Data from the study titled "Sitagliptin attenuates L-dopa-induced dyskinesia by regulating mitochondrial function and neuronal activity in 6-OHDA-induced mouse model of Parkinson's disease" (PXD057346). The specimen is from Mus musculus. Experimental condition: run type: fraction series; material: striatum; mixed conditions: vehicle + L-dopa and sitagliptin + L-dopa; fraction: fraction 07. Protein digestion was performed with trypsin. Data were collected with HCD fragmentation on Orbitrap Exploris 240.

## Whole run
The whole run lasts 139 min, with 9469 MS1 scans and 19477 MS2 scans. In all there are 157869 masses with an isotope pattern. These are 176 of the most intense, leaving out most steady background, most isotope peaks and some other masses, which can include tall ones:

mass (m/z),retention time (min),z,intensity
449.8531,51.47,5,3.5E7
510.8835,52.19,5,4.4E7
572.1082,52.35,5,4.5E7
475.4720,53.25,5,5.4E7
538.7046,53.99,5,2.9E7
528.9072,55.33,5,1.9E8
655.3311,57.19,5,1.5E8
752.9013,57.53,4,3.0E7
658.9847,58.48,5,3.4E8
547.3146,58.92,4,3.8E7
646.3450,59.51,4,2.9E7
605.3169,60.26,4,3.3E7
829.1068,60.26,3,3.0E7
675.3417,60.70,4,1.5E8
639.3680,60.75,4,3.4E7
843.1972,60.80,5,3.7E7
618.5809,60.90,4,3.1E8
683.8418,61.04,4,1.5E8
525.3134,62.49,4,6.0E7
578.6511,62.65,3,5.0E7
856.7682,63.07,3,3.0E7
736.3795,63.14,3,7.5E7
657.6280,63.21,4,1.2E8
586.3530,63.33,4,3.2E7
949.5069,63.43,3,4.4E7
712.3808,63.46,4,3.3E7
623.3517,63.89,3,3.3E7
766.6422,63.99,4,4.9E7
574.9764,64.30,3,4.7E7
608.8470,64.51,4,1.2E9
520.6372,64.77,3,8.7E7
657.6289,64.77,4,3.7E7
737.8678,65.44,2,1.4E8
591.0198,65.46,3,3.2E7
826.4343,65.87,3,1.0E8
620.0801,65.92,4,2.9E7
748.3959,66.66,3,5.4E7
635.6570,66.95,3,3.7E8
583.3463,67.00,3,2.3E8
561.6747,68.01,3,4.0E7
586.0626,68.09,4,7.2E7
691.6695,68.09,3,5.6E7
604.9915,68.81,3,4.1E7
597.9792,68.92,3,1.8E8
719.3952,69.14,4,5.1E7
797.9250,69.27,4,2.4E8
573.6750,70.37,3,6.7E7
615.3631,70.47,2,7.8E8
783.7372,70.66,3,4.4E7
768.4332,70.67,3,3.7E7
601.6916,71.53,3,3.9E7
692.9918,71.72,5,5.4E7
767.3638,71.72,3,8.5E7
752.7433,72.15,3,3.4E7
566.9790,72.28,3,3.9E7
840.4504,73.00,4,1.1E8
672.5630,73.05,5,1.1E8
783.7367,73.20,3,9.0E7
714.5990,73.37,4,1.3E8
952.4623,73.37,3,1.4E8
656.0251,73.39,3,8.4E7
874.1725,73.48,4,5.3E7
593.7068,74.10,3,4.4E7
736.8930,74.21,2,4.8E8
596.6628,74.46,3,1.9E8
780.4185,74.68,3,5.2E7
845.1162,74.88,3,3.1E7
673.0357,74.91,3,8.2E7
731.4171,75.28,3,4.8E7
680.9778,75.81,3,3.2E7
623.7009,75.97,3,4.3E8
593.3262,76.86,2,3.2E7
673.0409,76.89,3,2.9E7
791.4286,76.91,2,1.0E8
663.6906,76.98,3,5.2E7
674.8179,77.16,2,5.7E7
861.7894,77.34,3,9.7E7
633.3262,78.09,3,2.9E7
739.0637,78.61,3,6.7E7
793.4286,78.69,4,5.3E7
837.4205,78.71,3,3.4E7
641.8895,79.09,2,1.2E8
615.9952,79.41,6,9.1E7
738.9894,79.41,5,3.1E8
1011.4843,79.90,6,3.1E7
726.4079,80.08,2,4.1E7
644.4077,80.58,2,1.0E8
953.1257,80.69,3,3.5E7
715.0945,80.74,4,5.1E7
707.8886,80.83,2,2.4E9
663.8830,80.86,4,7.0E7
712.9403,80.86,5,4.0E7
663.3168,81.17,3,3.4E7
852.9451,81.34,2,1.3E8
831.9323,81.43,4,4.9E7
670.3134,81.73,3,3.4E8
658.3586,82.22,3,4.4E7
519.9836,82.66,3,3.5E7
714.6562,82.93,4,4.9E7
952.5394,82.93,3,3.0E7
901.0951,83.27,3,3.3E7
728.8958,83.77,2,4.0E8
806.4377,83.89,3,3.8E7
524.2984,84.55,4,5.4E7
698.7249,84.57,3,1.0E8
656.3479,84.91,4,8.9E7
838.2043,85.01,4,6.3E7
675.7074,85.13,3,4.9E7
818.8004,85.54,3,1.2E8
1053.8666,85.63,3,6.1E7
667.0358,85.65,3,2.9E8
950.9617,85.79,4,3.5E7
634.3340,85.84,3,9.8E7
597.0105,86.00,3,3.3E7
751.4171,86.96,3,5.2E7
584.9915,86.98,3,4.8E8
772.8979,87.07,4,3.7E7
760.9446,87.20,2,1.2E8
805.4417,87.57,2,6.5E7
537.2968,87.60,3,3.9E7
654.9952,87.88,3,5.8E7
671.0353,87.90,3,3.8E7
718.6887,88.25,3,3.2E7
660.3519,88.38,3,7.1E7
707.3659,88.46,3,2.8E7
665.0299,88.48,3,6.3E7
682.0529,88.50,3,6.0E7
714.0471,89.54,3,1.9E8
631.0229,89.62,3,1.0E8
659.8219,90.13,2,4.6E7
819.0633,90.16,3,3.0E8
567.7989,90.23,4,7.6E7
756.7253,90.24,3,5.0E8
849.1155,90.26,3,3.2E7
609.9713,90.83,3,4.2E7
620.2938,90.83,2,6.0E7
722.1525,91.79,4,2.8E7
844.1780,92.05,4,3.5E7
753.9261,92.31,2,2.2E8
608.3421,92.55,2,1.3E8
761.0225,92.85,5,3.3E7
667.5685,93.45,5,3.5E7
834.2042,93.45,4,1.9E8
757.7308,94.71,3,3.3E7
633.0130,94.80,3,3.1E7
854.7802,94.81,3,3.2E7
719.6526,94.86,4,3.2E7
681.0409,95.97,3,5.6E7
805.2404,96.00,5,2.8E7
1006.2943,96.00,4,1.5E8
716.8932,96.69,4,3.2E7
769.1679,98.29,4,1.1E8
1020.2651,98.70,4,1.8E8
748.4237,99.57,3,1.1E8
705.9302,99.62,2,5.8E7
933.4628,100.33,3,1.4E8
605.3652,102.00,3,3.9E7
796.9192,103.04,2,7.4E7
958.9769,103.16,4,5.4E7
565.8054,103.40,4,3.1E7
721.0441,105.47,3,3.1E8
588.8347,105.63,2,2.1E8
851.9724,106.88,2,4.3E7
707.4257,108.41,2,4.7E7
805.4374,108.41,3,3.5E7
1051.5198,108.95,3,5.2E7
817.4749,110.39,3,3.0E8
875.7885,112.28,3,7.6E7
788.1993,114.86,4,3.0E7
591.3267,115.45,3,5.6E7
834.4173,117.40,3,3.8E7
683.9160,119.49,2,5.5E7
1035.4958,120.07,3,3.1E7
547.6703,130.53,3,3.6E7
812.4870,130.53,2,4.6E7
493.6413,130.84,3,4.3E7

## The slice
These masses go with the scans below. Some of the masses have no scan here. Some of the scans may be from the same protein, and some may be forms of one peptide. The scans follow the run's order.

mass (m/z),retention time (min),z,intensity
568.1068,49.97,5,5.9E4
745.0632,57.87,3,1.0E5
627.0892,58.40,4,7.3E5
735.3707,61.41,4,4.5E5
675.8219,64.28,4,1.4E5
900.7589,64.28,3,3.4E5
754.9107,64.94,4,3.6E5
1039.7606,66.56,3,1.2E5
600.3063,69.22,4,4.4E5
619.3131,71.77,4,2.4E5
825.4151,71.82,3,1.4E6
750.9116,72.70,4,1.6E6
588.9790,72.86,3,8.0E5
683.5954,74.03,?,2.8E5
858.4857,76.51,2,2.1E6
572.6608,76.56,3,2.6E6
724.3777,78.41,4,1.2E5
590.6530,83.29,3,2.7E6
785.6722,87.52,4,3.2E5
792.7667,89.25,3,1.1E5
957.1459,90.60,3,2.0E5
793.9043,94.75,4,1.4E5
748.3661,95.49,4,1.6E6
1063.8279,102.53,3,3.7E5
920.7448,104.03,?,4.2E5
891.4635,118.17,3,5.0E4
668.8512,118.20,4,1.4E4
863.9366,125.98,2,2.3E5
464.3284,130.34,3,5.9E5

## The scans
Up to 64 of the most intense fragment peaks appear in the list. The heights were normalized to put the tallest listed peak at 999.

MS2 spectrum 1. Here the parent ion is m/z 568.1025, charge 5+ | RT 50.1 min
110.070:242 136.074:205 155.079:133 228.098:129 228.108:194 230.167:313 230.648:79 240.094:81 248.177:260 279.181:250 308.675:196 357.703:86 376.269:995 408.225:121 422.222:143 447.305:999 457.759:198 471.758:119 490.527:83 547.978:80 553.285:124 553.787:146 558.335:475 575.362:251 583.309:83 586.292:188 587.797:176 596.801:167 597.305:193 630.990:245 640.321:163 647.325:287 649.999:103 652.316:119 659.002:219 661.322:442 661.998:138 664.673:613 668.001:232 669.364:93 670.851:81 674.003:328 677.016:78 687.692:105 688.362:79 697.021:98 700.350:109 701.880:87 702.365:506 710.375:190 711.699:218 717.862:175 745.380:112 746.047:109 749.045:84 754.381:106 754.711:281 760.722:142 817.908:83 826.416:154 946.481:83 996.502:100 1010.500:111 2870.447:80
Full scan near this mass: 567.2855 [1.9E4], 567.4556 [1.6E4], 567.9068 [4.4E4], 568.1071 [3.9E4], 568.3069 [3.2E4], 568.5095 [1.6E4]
Matches:
* (+229.16)-ARQEEVYSELQARETLEQAK(+229.16), firm, 99%
Assigned peaks:
Imm-Y: 136.074
cleaved tag: 230.167
b4^2+: 357.703
y1: 376.269
b5^2+: 422.222
y2: 447.305
b6^2+: 471.758
b7^2+: 553.285
b7^2+ isotope: 553.787
y3-17: 558.335
y3: 575.362
b8-18^2+: 587.797
b8^2+: 596.801
b13^3+: 597.305
b14^3+: 640.321
b9-18^2+: 652.316
b9^2+: 661.322
b15^3+: 674.003
y10^2+: 701.880
b16^3+: 711.699
b10^2+: 717.862
b17^3+: 754.711
b5-17: 826.416
b15^2+: 1010.500

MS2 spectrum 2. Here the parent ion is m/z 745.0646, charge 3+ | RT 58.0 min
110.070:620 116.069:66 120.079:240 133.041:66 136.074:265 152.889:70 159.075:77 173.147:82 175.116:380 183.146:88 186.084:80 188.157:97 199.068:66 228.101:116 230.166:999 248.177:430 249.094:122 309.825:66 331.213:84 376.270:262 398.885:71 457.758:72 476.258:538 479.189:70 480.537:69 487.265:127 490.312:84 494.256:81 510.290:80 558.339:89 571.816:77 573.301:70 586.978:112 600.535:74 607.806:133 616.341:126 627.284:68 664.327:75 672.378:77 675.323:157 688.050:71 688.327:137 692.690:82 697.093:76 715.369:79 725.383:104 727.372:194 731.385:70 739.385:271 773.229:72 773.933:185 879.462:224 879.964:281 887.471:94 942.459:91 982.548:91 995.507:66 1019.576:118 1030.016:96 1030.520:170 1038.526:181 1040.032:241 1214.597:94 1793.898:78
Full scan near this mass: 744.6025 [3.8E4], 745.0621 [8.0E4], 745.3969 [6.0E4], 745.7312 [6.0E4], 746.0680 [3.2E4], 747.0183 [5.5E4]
Matches:
* (+229.16)-AGEVERDLDK(+229.16)ADGMIR, good, 90%
Assigned peaks:
y1: 175.116
cleaved tag: 230.166
y4: 476.258
b3: 487.265
y7^2+: 510.290
b9^2+: 607.806
b5: 715.369
precursor-17^3+: 739.385
b12^2+: 879.462
b12^2+ isotope: 879.964
y7: 1019.576
b9: 1214.597

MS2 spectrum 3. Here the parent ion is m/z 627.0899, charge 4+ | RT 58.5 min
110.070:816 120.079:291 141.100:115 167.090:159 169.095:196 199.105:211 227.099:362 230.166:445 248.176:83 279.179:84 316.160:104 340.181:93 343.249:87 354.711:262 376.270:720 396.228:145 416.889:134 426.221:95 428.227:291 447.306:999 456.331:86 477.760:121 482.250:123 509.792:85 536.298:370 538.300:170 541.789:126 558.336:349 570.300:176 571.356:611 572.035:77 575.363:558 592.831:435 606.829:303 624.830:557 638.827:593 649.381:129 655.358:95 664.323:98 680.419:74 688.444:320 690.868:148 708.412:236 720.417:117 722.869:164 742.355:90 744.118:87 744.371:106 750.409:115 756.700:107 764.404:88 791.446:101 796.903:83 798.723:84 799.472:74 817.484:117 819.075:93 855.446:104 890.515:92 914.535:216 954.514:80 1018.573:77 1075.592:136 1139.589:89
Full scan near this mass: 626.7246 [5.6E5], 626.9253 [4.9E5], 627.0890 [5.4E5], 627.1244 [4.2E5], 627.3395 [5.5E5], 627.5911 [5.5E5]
Matches:
* (+229.16)-LIDHM(+15.99)VQGHPAFPELQAK(+229.16), firm, 99%
Assigned peaks:
Imm-H: 110.070
Imm-F: 120.079
int. PA-28: 141.100
int. PA: 169.095
int. PE-28: 199.105
int. PE: 227.099
cleaved tag: 230.166
int. PAF: 316.160
int. PEL: 340.181
b1: 343.249
b4^2+: 354.711
y1: 376.270
b9^3+: 426.221
b5^2+: 428.227
y2: 447.306
b2: 456.331
b6^2+: 477.760
b11^3+: 482.250
b7^2+: 541.789
y3-17: 558.336
b8^2+: 570.300
b3: 571.356
y3: 575.363
b9^2+: 638.827
a4: 680.419
y4: 688.444
b4: 708.412
b11^2+: 722.869
b5-64: 791.446
y5-18: 799.472
y5: 817.484
b5: 855.446
b6-64: 890.515
y6: 914.535
b6: 954.514
b7-64: 1018.573
b8-64: 1075.592
b8: 1139.589

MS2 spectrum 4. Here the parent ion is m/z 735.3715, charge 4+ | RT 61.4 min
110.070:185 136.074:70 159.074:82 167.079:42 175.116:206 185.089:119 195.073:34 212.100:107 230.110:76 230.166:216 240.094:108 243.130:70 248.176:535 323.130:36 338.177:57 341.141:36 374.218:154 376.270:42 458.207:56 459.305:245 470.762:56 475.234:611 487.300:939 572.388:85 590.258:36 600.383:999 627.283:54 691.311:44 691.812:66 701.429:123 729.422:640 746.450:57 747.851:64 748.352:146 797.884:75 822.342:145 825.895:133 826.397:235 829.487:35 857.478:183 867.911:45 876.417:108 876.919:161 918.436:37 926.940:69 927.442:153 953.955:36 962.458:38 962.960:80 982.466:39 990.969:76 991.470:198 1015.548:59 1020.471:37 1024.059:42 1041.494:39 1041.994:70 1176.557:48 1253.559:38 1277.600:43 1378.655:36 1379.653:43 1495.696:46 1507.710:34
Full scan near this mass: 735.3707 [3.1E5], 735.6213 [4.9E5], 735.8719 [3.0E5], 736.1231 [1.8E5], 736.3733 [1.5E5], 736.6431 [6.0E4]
Matches: no confident match

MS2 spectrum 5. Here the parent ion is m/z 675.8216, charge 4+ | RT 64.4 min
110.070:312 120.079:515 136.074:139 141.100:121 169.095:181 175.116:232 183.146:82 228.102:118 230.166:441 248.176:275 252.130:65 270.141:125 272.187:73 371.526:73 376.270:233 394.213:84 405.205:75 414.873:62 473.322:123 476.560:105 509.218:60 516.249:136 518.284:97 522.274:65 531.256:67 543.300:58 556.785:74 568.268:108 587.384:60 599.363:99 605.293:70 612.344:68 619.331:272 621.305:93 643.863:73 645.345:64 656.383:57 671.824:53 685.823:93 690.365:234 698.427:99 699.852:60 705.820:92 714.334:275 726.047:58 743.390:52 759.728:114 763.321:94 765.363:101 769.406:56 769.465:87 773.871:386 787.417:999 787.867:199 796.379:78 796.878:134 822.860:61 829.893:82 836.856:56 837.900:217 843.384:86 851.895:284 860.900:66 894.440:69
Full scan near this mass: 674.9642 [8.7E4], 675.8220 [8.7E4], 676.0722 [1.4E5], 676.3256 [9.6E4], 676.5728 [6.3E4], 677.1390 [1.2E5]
Matches:
* (+229.16)-GWRREES(+79.97)EEGFQIPATITER, firm, 98%
Assigned peaks:
Imm-F: 120.079
int. PA-28: 141.100
int. PA: 169.095
y1: 175.116
cleaved tag: 230.166
int. PAT-18: 252.130
int. PAT: 270.141
y7^2+: 394.213
y3: 405.205
b10^3+: 509.218
y4: 518.284
b6^2+: 522.274
b7-98^2+: 556.785
y5: 619.331
b8-98^2+: 621.305
b9-98^2+: 685.823
y6: 690.365
b10-98^2+: 714.334
b10^2+: 763.321
y7-18: 769.406
y7: 787.417
b11-98^2+: 787.867
b11^2+: 836.856
b12-98^2+: 851.895

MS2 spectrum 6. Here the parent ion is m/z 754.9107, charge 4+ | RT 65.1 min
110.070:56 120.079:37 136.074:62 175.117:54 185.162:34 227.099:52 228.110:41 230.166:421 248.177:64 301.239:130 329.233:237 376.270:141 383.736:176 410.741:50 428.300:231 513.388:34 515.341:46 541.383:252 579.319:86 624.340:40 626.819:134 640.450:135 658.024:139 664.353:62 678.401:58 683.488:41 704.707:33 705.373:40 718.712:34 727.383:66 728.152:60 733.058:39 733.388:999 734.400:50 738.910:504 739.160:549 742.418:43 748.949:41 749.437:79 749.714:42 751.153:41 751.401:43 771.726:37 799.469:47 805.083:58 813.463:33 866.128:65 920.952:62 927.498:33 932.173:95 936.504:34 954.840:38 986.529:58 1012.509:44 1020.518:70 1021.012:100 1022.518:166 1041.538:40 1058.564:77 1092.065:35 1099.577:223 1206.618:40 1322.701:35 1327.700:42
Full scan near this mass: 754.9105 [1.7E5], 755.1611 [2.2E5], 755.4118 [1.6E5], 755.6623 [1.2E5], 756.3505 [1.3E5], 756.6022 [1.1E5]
Matches:
* (+229.16)-VVIVDPETGK(+229.16)EM(+15.99)SVYEAYRK(+229.16), good, 90%
Assigned peaks:
Imm-Y: 136.074
cleaved tag: 230.166
a1: 301.239
b1: 329.233
y1: 376.270
y4^2+: 383.736
b2: 428.300
a3: 513.388
y2-17: 515.341
b3: 541.383
y7^2+: 579.319
b4: 640.450
y3-17: 678.401
precursor-64^4+: 738.910
precursor-64^4+ isotope: 739.160
int. PETGK(+229.16): 742.418
b10^2+: 748.949
y4-17: 749.437
b11^2+: 813.463
y6-17: 1041.538
y6: 1058.564
y9-64: 1327.700

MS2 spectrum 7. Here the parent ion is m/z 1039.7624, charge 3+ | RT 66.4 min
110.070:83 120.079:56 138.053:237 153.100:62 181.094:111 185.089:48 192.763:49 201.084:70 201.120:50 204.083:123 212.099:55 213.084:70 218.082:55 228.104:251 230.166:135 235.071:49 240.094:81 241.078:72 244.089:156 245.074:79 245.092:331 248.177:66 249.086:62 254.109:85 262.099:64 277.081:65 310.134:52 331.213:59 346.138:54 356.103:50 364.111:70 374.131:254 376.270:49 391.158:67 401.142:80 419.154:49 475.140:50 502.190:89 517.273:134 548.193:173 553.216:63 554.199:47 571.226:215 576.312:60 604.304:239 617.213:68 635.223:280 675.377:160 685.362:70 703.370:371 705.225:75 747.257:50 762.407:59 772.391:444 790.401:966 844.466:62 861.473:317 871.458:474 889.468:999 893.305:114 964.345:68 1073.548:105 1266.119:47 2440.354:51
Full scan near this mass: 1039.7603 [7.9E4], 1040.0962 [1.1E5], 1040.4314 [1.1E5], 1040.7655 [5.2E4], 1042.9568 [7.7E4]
Matches:
* (+229.16)-TGESVSVPSSM(+15.99)ESEEAAEVTDDPM(+15.99)EQD, good, 90%
Assigned peaks:
int. PS: 185.089
int. EA: 201.084
int. VT: 201.120
int. DP: 213.084
cleaved tag: 230.166
int. SM(+15.99): 235.071
y2-18: 244.089
y2-17: 245.074
int. PM(+15.99): 245.092
int. M(+15.99)E-28: 249.086
y2: 262.099
int. M(+15.99)E: 277.081
b1: 331.213
int. SM(+15.99)E: 364.111
int. PM(+15.99)E: 374.131
int. PSSM(+15.99): 419.154
int. DDPM(+15.99): 475.140
int. PM(+15.99)EQ: 502.190
b3: 517.273
int. PSSM(+15.99)E: 548.193
y5-64: 571.226
a4: 576.312
b4: 604.304
y5-18: 617.213
y5: 635.223
a5: 675.377
b5-18: 685.362
b5: 703.370
a6: 762.407
b6-18: 772.391
b6: 790.401
a7: 861.473
b7-18: 871.458
b7: 889.468
b9: 1073.548

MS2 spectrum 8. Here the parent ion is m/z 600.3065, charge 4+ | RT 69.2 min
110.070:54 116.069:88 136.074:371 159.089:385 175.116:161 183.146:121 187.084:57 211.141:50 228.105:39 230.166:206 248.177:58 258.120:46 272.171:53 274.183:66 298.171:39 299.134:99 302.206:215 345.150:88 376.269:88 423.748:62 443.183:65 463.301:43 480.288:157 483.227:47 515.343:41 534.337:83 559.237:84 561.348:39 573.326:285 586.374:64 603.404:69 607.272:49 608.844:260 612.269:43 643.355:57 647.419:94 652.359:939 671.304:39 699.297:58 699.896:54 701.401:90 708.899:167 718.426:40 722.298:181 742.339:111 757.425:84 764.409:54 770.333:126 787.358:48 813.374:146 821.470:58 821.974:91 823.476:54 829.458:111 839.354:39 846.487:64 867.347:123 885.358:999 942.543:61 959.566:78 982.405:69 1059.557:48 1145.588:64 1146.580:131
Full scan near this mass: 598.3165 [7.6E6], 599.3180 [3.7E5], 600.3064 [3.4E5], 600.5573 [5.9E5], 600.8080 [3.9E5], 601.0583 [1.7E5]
Matches:
* YYRESADPLSAWLQDAK(+229.16)R, firm, 99%
Assigned peaks:
Imm-Y: 136.074
Imm-W: 159.089
y1: 175.116
int. PL-28: 183.146
int. PL: 211.141
cleaved tag: 230.166
int. AW: 258.120
int. PLS: 298.171
a2: 299.134
y3^2+: 302.206
int. SAW: 345.150
y5^2+: 423.748
b7^2+: 443.183
y6^2+: 480.288
b3: 483.227
y2-17: 515.343
y7^2+: 573.326
y3-17: 586.374
y3: 603.404
y8^2+: 608.844
b4: 612.269
y9-18^2+: 643.355
y9^2+: 652.359
a5: 671.304
b5: 699.297
y10-18^2+: 699.896
y4-17: 701.401
y10^2+: 708.899
y4: 718.426
a6: 742.339
y11^2+: 757.425
b6: 770.333
y5-17: 829.458
y5: 846.487
b7-18: 867.347
b7: 885.358
y6-17: 942.543
y6: 959.566
b8: 982.405

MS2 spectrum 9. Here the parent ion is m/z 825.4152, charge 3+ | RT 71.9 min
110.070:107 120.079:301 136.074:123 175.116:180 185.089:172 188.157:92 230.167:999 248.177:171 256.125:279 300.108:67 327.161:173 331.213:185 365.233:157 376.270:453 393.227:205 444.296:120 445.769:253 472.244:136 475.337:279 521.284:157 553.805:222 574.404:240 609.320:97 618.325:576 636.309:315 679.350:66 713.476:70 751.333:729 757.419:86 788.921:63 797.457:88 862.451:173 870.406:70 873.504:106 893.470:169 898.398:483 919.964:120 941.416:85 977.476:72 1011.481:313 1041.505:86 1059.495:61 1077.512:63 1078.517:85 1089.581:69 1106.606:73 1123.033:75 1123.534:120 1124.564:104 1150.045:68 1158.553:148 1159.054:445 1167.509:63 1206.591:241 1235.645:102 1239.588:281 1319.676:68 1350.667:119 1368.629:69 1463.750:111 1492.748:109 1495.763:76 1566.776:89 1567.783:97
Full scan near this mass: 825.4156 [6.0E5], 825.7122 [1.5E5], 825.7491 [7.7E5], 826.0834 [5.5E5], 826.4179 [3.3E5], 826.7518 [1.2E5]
Matches:
* (+229.16)-YQDDFLLDESEC(+57.02)RVVK(+229.16), firm, 99%
Assigned peaks:
Imm-F: 120.079
Imm-Y: 136.074
cleaved tag: 230.167
a1: 365.233
y1: 376.270
b1: 393.227
y5^2+: 445.769
y2: 475.337
b2: 521.284
y7^2+: 553.805
y3: 574.404
y8-18^2+: 609.320
y8^2+: 618.325
b3: 636.309
y4-17: 713.476
b4: 751.333
y11^2+: 788.921
y12^2+: 862.451
a5: 870.406
y5-17: 873.504
b5: 898.398
y13^2+: 919.964
y14^2+: 977.476
b6: 1011.481
y15^2+: 1041.505
y7-17: 1089.581
y7: 1106.606
b7: 1124.564
y8: 1235.645
b8: 1239.588
y9: 1350.667
b9: 1368.629
y10: 1463.750

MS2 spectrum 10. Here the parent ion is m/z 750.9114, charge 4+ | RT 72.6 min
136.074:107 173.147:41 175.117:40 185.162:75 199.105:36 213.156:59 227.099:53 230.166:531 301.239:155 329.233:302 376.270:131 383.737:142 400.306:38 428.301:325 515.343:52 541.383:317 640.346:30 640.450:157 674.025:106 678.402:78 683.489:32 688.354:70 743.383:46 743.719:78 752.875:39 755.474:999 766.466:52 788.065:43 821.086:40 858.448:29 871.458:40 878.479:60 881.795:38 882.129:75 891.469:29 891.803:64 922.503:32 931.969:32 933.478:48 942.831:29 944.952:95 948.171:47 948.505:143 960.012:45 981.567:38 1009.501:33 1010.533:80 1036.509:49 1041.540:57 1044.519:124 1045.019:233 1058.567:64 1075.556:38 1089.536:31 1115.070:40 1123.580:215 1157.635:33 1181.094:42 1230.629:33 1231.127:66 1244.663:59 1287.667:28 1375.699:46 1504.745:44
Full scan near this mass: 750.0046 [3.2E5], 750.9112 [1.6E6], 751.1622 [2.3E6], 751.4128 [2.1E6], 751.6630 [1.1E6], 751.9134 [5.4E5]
Compared with scan 6, the neutral mass is about 16.00 Da lighter. Shared peaks include scan 6's b1, b2, b3, b4, y1, y4^2+ and y6.
Matches:
* (+229.16)-VVIVDPETGK(+229.16)EMSVYEAYRK(+229.16), firm, 99%
Assigned peaks:
Imm-Y: 136.074
int. VI-28: 185.162
int. PE-28: 199.105
int. VI: 213.156
int. PE: 227.099
cleaved tag: 230.166
a1: 301.239
b1: 329.233
y1: 376.270
y4^2+: 383.737
a2: 400.306
b2: 428.301
y2-17: 515.343
b3: 541.383
y12^3+: 640.346
b4: 640.450
y13^3+: 674.025
y3-17: 678.402
y9^2+: 688.354
y10^2+: 752.875
b5: 755.474
y4: 766.466
y18^3+: 858.448
int. PETGK(+229.16)E: 871.458
y5-17: 878.479
y19^3+: 891.469
y19^3+ isotope: 891.803
b13^2+: 922.503
y12^2+: 960.012
b7: 981.567
y13^2+: 1010.533
y6-17: 1041.540
y6: 1058.567
y15-17^2+: 1115.070
y15^2+: 1123.580
y7: 1157.635
y16^2+: 1181.094
y17^2+: 1230.629
y17^2+ isotope: 1231.127
y8: 1244.663
y9: 1375.699
y10: 1504.745

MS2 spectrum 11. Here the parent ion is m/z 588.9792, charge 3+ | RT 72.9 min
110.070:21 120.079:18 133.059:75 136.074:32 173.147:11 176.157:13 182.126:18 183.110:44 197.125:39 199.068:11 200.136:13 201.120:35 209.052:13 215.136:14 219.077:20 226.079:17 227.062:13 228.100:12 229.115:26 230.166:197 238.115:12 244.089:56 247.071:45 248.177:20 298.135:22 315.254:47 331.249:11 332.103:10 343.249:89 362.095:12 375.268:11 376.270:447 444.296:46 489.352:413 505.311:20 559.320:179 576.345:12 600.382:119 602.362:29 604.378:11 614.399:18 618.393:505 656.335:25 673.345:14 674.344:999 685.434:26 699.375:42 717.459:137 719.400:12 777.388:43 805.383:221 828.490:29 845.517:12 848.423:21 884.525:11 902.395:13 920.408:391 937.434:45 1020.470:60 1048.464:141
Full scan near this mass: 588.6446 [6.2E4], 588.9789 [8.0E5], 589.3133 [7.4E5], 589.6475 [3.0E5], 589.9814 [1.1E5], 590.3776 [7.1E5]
Matches:
* (+229.16)-ITDDMDQVELK(+229.16), firm, 99%
Assigned peaks:
int. VE-28: 201.120
int. DM-28: 219.077
int. VE: 229.115
cleaved tag: 230.166
int. DQ: 244.089
int. DM: 247.071
a1: 315.254
int. TDD: 332.103
b1: 343.249
int. DDM: 362.095
y1: 376.270
b2: 444.296
y2: 489.352
b3: 559.320
y3-18: 600.382
y3: 618.393
b4-18: 656.335
b4: 674.344
y4: 717.459
a5: 777.388
b5: 805.383
y5-17: 828.490
y5: 845.517
b6-18: 902.395
b6: 920.408
a7: 1020.470
b7: 1048.464

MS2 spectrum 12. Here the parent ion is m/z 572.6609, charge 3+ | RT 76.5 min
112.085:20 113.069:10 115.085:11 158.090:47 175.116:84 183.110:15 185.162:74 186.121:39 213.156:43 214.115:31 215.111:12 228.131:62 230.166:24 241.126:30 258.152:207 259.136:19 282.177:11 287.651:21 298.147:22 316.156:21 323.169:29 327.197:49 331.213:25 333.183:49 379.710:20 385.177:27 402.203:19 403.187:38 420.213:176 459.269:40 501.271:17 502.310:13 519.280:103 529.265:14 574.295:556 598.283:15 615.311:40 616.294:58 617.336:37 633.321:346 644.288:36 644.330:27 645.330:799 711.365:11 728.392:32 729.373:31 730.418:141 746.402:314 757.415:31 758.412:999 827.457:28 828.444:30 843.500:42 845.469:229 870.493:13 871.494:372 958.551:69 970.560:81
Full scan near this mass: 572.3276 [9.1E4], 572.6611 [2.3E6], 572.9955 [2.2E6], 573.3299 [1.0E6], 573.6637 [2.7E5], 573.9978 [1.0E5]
Matches:
* (+229.16)-TQDALIVLNVSGTR, firm, 99%
Assigned peaks:
Imm-R-17: 112.085
y1-17: 158.090
y1: 175.116
int. IV-28: 185.162
int. NV-28: 186.121
int. IV: 213.156
int. NV: 214.115
int. LN: 228.131
cleaved tag: 230.166
y2-18: 258.152
y2-17: 259.136
y3-17: 316.156
int. VLN: 327.197
b1: 331.213
y3: 333.183
y4-18: 402.203
y4-17: 403.187
y4: 420.213
b2: 459.269
y5-18: 501.271
y5: 519.280
b3: 574.295
y6-18: 615.311
y6-17: 616.294
a4: 617.336
y6: 633.321
b4: 645.330
y7-18: 728.392
y7-17: 729.373
a5: 730.418
y7: 746.402
b5: 758.412
y8-18: 827.457
y8-17: 828.444
a6: 843.500
y8: 845.469
b6: 871.494
y9: 958.551
b7: 970.560

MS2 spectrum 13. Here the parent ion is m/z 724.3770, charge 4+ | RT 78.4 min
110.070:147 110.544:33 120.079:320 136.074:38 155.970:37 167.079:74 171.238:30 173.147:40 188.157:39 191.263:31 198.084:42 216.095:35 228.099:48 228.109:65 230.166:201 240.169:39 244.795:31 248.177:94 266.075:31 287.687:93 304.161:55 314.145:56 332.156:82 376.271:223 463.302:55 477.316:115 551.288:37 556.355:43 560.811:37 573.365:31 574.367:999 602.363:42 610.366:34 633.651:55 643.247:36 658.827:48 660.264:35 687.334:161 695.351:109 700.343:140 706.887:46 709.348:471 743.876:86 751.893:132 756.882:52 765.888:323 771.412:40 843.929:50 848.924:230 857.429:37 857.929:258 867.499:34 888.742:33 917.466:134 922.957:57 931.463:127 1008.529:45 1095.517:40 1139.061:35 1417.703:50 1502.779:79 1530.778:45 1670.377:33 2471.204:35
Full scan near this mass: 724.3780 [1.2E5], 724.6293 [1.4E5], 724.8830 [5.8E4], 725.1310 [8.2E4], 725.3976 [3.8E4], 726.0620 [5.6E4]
Matches:
* (+229.16)-ALEEGSRESGATIPSFMNTIPTK(+229.16), good, 90%
Assigned peaks:
Imm-F: 120.079
int. NT-18: 198.084
int. NT: 216.095
cleaved tag: 230.166
y3^2+: 287.687
int. PSF-18: 314.145
int. PSF: 332.156
y1: 376.271
y2: 477.316
b8^2+: 551.288
y3-18: 556.355
y3: 574.367
b11^2+: 658.827
b12-18^2+: 700.343
b12^2+: 709.348
b13-18^2+: 756.882
b13^2+: 765.888
b15-18^2+: 848.924
b15^2+: 857.929
b16-17^2+: 922.957
b16^2+: 931.463
b19-18^2+: 1095.517
b12: 1417.703
a13: 1502.779
b13: 1530.778

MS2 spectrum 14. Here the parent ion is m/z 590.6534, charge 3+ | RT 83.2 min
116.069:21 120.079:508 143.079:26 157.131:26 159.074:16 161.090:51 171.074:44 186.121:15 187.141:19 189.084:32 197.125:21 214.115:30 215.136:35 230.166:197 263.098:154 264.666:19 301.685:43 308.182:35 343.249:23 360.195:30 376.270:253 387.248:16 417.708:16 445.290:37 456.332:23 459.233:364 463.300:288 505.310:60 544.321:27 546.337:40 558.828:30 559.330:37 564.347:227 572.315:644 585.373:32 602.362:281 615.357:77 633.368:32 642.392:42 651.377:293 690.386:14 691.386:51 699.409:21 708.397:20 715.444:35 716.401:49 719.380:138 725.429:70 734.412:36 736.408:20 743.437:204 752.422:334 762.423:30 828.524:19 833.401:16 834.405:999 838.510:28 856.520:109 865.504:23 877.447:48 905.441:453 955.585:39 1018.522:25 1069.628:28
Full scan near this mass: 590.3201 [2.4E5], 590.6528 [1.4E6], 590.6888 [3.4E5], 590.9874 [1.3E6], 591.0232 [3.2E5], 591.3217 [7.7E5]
Matches:
* (+229.16)-GGDLFDAITSTSK(+229.16), firm, 99%
Assigned peaks:
Imm-F: 120.079
int. TS-28: 161.090
int. TS-18: 171.074
int. IT-28: 187.141
int. TS: 189.084
int. IT-18: 197.125
int. IT: 215.136
cleaved tag: 230.166
int. FD: 263.098
y1: 376.270
y2-18: 445.290
b3: 459.233
y2: 463.300
a4: 544.321
y3-18: 546.337
y3: 564.347
b4: 572.315
y4-18: 633.368
y4: 651.377
a5: 691.386
b5: 719.380
y5-18: 734.412
y5: 752.422
b6: 834.405
y6: 865.504
a7: 877.447
b7: 905.441
b8: 1018.522
Looks chimeric with: (+229.16)-LLEGTIVNVPEK(+229.16)/3 at m/z 590.69, with b2 456.332, y2 505.310, b3 585.373, y3 602.362, b4 642.392, b5 743.437, b6 856.520, b7 955.585, b8 1069.628

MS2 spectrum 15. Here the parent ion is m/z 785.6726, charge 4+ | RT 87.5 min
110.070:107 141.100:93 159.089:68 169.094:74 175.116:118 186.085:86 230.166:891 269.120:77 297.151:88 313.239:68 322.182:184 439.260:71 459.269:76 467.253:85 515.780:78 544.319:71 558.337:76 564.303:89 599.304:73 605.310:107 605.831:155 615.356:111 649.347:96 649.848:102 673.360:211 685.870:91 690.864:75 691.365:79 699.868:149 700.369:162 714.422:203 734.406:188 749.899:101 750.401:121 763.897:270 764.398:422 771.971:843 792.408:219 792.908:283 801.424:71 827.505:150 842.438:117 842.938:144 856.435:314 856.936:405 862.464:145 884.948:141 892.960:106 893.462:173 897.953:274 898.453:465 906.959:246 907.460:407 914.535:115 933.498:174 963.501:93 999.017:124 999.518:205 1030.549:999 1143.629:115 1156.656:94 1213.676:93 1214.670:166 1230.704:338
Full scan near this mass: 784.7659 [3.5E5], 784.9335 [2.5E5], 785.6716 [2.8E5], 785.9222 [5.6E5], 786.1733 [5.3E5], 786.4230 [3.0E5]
Matches: unassigned

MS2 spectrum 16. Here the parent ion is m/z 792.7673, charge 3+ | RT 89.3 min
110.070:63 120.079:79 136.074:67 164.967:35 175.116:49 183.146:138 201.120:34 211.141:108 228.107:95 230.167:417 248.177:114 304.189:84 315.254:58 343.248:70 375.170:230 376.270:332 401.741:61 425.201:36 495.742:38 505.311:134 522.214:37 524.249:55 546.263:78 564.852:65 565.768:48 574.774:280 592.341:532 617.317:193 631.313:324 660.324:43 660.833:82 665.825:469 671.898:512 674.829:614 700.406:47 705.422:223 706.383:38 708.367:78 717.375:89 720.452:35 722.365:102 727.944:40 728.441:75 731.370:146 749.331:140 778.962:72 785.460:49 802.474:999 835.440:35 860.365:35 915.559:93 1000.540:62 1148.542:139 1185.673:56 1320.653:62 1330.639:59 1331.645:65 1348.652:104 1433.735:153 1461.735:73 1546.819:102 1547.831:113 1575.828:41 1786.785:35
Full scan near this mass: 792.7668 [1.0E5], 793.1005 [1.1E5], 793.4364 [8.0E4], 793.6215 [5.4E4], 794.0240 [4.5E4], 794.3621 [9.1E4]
Matches: none found

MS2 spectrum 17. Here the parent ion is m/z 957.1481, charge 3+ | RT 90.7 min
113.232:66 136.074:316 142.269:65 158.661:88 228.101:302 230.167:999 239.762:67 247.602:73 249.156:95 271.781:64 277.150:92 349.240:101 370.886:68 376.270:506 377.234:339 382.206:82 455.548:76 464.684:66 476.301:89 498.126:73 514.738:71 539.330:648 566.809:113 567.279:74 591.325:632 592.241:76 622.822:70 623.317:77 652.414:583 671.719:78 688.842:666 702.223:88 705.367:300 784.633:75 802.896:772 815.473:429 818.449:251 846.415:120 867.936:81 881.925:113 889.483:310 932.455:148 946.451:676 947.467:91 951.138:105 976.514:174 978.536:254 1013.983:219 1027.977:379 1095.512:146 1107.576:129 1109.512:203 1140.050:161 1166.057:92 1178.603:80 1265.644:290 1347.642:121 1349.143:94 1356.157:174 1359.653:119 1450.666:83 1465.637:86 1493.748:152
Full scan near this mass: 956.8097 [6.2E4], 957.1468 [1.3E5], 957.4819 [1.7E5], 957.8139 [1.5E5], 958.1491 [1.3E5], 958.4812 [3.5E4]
Matches:
* (+229.16)-FVDNIASREDLDSAEYYLYK(+229.16), firm, 99%
Assigned peaks:
Imm-Y: 136.074
cleaved tag: 230.167
int. YL-28: 249.156
int. YL: 277.150
a1: 349.240
y1: 376.270
b1: 377.234
b2: 476.301
y2: 539.330
b8^2+: 566.809
b3: 591.325
b9-17^2+: 622.822
y3: 652.414
b10^2+: 688.842
b4: 705.367
b12^2+: 802.896
y4: 815.473
b5: 818.449
b13^2+: 846.415
b14^2+: 881.925
b6: 889.483
b15^2+: 946.451
y13^2+: 947.467
precursor-18^3+: 951.138
b7: 976.514
y5: 978.536
b16^2+: 1027.977
y6: 1107.576
b17^2+: 1109.512
y17^2+: 1140.050
b18^2+: 1166.057
y7: 1178.603
y8: 1265.644
b10-17: 1359.653
y10: 1493.748

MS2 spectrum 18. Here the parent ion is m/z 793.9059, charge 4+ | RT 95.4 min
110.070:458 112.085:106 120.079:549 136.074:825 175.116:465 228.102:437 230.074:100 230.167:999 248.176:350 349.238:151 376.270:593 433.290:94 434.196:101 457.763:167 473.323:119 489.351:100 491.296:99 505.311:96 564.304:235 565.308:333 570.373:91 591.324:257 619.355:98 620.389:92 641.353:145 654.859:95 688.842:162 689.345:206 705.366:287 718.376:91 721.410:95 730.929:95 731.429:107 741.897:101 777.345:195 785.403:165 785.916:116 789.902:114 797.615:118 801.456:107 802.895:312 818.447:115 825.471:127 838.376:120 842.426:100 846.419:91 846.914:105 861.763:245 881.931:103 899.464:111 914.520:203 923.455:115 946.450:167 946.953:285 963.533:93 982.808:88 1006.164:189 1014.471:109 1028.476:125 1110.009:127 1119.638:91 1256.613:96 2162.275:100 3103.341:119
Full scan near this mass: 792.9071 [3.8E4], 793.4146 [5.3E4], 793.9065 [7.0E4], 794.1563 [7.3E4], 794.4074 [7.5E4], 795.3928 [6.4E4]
Relative to scan 17, the neutral mass is about 303.17 Da heavier. Recurring here: that scan's b3, b4, b5, b10^2+, b12^2+, b13^2+, b14^2+ and b15^2+.
Matches:
* (+229.16)-FVDNIASREDLDSAEYYLYK(+229.16)FR, good, 90%
Assigned peaks:
Imm-R-17: 112.085
Imm-F: 120.079
Imm-Y: 136.074
y1: 175.116
cleaved tag: 230.167
a1: 349.238
b3: 591.324
y7^2+: 641.353
b10^2+: 688.842
b10^2+ isotope: 689.345
b4: 705.366
b12^2+: 802.895
b5: 818.447
y4-17: 825.471
y11^2+: 842.426
b13^2+: 846.419
b13^2+ isotope: 846.914
b14^2+: 881.931
b15^2+: 946.450
b15^2+ isotope: 946.953

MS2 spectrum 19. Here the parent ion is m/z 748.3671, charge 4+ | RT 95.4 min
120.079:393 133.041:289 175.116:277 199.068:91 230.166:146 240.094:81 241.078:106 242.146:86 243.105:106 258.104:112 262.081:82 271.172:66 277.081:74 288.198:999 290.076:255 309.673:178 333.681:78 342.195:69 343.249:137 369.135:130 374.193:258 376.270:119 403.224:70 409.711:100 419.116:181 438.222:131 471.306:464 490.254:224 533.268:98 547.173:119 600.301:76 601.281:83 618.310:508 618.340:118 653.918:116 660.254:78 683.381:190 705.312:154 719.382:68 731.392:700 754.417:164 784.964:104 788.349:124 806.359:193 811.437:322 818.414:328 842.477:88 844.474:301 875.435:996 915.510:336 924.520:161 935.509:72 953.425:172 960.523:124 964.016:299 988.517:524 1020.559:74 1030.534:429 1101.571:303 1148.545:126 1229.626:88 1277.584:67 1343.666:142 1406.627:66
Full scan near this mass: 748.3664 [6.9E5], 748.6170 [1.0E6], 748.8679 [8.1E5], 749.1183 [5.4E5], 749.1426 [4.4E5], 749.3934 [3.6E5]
Matches:
* (+229.16)-LQM(+15.99)EAGLC(+57.02)EEQLNQADALLQSDIR, firm, 99%
Assigned peaks:
Imm-C(cam): 133.041
y1: 175.116
cleaved tag: 230.166
int. EQ-18: 240.094
int. QL: 242.146
int. NQ: 243.105
int. EQ: 258.104
int. C(+57.02)E-28: 262.081
y2-17: 271.172
int. M(+15.99)E: 277.081
y2: 288.198
int. C(+57.02)E: 290.076
b1: 343.249
y3: 403.224
int. C(+57.02)EE: 419.116
b2: 471.306
y4: 490.254
int. C(+57.02)EEQ: 547.173
y5-18: 600.301
y5-17: 601.281
y5: 618.310
b3: 618.340
b4-64: 683.381
y6: 731.392
b5-64: 754.417
b6-64: 811.437
b5: 818.414
y7: 844.474
b6: 875.435
y8: 915.510
b7-64: 924.520
a7: 960.523
b7: 988.517
y9: 1030.534
y10: 1101.571
b8: 1148.545
y11: 1229.626
b9: 1277.584
y12: 1343.666
b10: 1406.627

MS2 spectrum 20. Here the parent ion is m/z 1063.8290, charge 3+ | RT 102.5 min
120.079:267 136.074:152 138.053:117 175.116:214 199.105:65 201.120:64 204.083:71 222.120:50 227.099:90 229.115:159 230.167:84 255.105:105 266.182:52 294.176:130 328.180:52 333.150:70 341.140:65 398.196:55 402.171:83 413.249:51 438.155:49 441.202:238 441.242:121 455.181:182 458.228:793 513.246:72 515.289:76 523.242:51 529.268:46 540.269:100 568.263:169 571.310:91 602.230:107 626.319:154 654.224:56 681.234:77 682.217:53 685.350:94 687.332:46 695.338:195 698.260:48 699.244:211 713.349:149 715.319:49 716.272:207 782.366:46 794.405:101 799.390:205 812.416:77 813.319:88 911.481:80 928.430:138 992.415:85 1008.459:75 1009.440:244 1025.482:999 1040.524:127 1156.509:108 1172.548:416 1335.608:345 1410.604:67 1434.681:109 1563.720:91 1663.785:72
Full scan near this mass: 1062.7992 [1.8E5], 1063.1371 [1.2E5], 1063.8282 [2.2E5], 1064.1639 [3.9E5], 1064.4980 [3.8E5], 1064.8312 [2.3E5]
Matches: unassigned

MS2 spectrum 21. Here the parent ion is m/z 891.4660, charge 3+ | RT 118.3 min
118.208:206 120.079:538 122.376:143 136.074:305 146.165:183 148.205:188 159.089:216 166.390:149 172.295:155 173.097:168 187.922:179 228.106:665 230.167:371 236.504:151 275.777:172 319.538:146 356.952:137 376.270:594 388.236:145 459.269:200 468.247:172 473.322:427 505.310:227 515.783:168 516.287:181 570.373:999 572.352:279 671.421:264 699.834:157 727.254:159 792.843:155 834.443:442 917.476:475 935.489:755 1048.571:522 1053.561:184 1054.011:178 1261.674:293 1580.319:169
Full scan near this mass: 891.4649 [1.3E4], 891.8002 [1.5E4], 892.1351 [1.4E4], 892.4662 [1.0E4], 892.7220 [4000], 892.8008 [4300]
Matches:
* (+229.16)-TQLFDTLVNFFPDSM(+15.99)TPPK(+229.16), firm, 99%
Assigned peaks:
Imm-F: 120.079
cleaved tag: 230.167
y1: 376.270
b2: 459.269
y2: 473.322
y3: 570.373
b3: 572.352
y4: 671.421
b5: 834.443
b6-18: 917.476
b6: 935.489
b7: 1048.571
y8-64: 1053.561
b9: 1261.674

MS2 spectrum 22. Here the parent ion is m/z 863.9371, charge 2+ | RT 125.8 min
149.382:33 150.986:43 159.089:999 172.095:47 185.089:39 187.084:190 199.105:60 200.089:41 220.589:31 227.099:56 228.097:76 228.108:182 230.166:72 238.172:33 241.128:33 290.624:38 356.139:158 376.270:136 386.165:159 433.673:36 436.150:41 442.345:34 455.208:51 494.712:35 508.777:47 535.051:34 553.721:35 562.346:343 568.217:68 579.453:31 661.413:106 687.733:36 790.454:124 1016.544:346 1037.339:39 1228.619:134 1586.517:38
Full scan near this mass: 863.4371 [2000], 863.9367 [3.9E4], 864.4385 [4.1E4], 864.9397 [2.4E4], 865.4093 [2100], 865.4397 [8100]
Matches: no peptide assigned

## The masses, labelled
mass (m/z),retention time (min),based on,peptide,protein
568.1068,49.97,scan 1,(+229.16)-ARQEEVYSELQARETLEQAK(+229.16),Plec
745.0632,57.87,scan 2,(+229.16)-AGEVERDLDK(+229.16)ADGMIR,Plec
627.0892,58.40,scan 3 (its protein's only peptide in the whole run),(+229.16)-LIDHM(+15.99)VQGHPAFPELQAK(+229.16),Fggy (rests on one peptide)
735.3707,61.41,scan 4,unlabelled,-
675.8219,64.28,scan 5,(+229.16)-GWRREES(+79.97)EEGFQIPATITER,Dclk1
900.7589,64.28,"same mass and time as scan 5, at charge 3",(+229.16)-GWRREES(+79.97)EEGFQIPATITER,Dclk1
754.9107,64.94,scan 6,(+229.16)-VVIVDPETGK(+229.16)EM(+15.99)SVYEAYRK(+229.16),Plec
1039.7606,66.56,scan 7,(+229.16)-TGESVSVPSSM(+15.99)ESEEAAEVTDDPM(+15.99)EQD,Ppp4r2
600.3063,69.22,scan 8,YYRESADPLSAWLQDAK(+229.16)R,Plec
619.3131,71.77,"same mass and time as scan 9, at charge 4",(+229.16)-YQDDFLLDESEC(+57.02)RVVK(+229.16),Dclk1
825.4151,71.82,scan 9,(+229.16)-YQDDFLLDESEC(+57.02)RVVK(+229.16),Dclk1
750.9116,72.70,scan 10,(+229.16)-VVIVDPETGK(+229.16)EMSVYEAYRK(+229.16),Plec
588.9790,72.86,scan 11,(+229.16)-ITDDMDQVELK(+229.16),Dnaja4
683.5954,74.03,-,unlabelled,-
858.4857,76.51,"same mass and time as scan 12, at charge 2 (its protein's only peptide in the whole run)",(+229.16)-TQDALIVLNVSGTR,Kcnd2 (rests on one peptide)
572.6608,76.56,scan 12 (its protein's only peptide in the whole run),(+229.16)-TQDALIVLNVSGTR,Kcnd2 (rests on one peptide)
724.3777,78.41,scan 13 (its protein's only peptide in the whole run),(+229.16)-ALEEGSRESGATIPSFMNTIPTK(+229.16),Atp6v0a2 (rests on one peptide)
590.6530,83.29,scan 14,(+229.16)-GGDLFDAITSTSK(+229.16),Dclk1
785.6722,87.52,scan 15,unlabelled,-
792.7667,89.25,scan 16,unlabelled,-
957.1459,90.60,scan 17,(+229.16)-FVDNIASREDLDSAEYYLYK(+229.16),Mrps27
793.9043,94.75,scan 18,(+229.16)-FVDNIASREDLDSAEYYLYK(+229.16)FR,Mrps27
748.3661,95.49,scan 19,(+229.16)-LQM(+15.99)EAGLC(+57.02)EEQLNQADALLQSDIR,Plec
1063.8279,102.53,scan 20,unlabelled,-
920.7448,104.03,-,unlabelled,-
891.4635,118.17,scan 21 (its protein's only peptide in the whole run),(+229.16)-TQLFDTLVNFFPDSM(+15.99)TPPK(+229.16),Mkln1 (rests on one peptide)
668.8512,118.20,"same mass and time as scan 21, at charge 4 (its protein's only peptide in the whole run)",(+229.16)-TQLFDTLVNFFPDSM(+15.99)TPPK(+229.16),Mkln1 (rests on one peptide)
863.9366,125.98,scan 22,unlabelled,-
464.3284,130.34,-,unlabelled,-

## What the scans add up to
- Scans 1, 2, 6, 8, 10 and 19: 5 peptides of Plectin (Plec, Q9QXS1). These scans cover residues 549-572, 583-598, 1356-1373, 3363-3382 and 4285-4304 of its 4691 residues.
- Scans 5, 9 and 14: 3 peptides of Serine/threonine-protein kinase DCLK1 (Dclk1, Q9JLM8). These scans cover residues 265-280, 386-405 and 486-498 of its 756 residues.
- Scans 17 and 18: 2 peptides of Small ribosomal subunit protein mS27 (Mrps27, Q8BK72). These scans cover residues 75-96 of its 415 residues.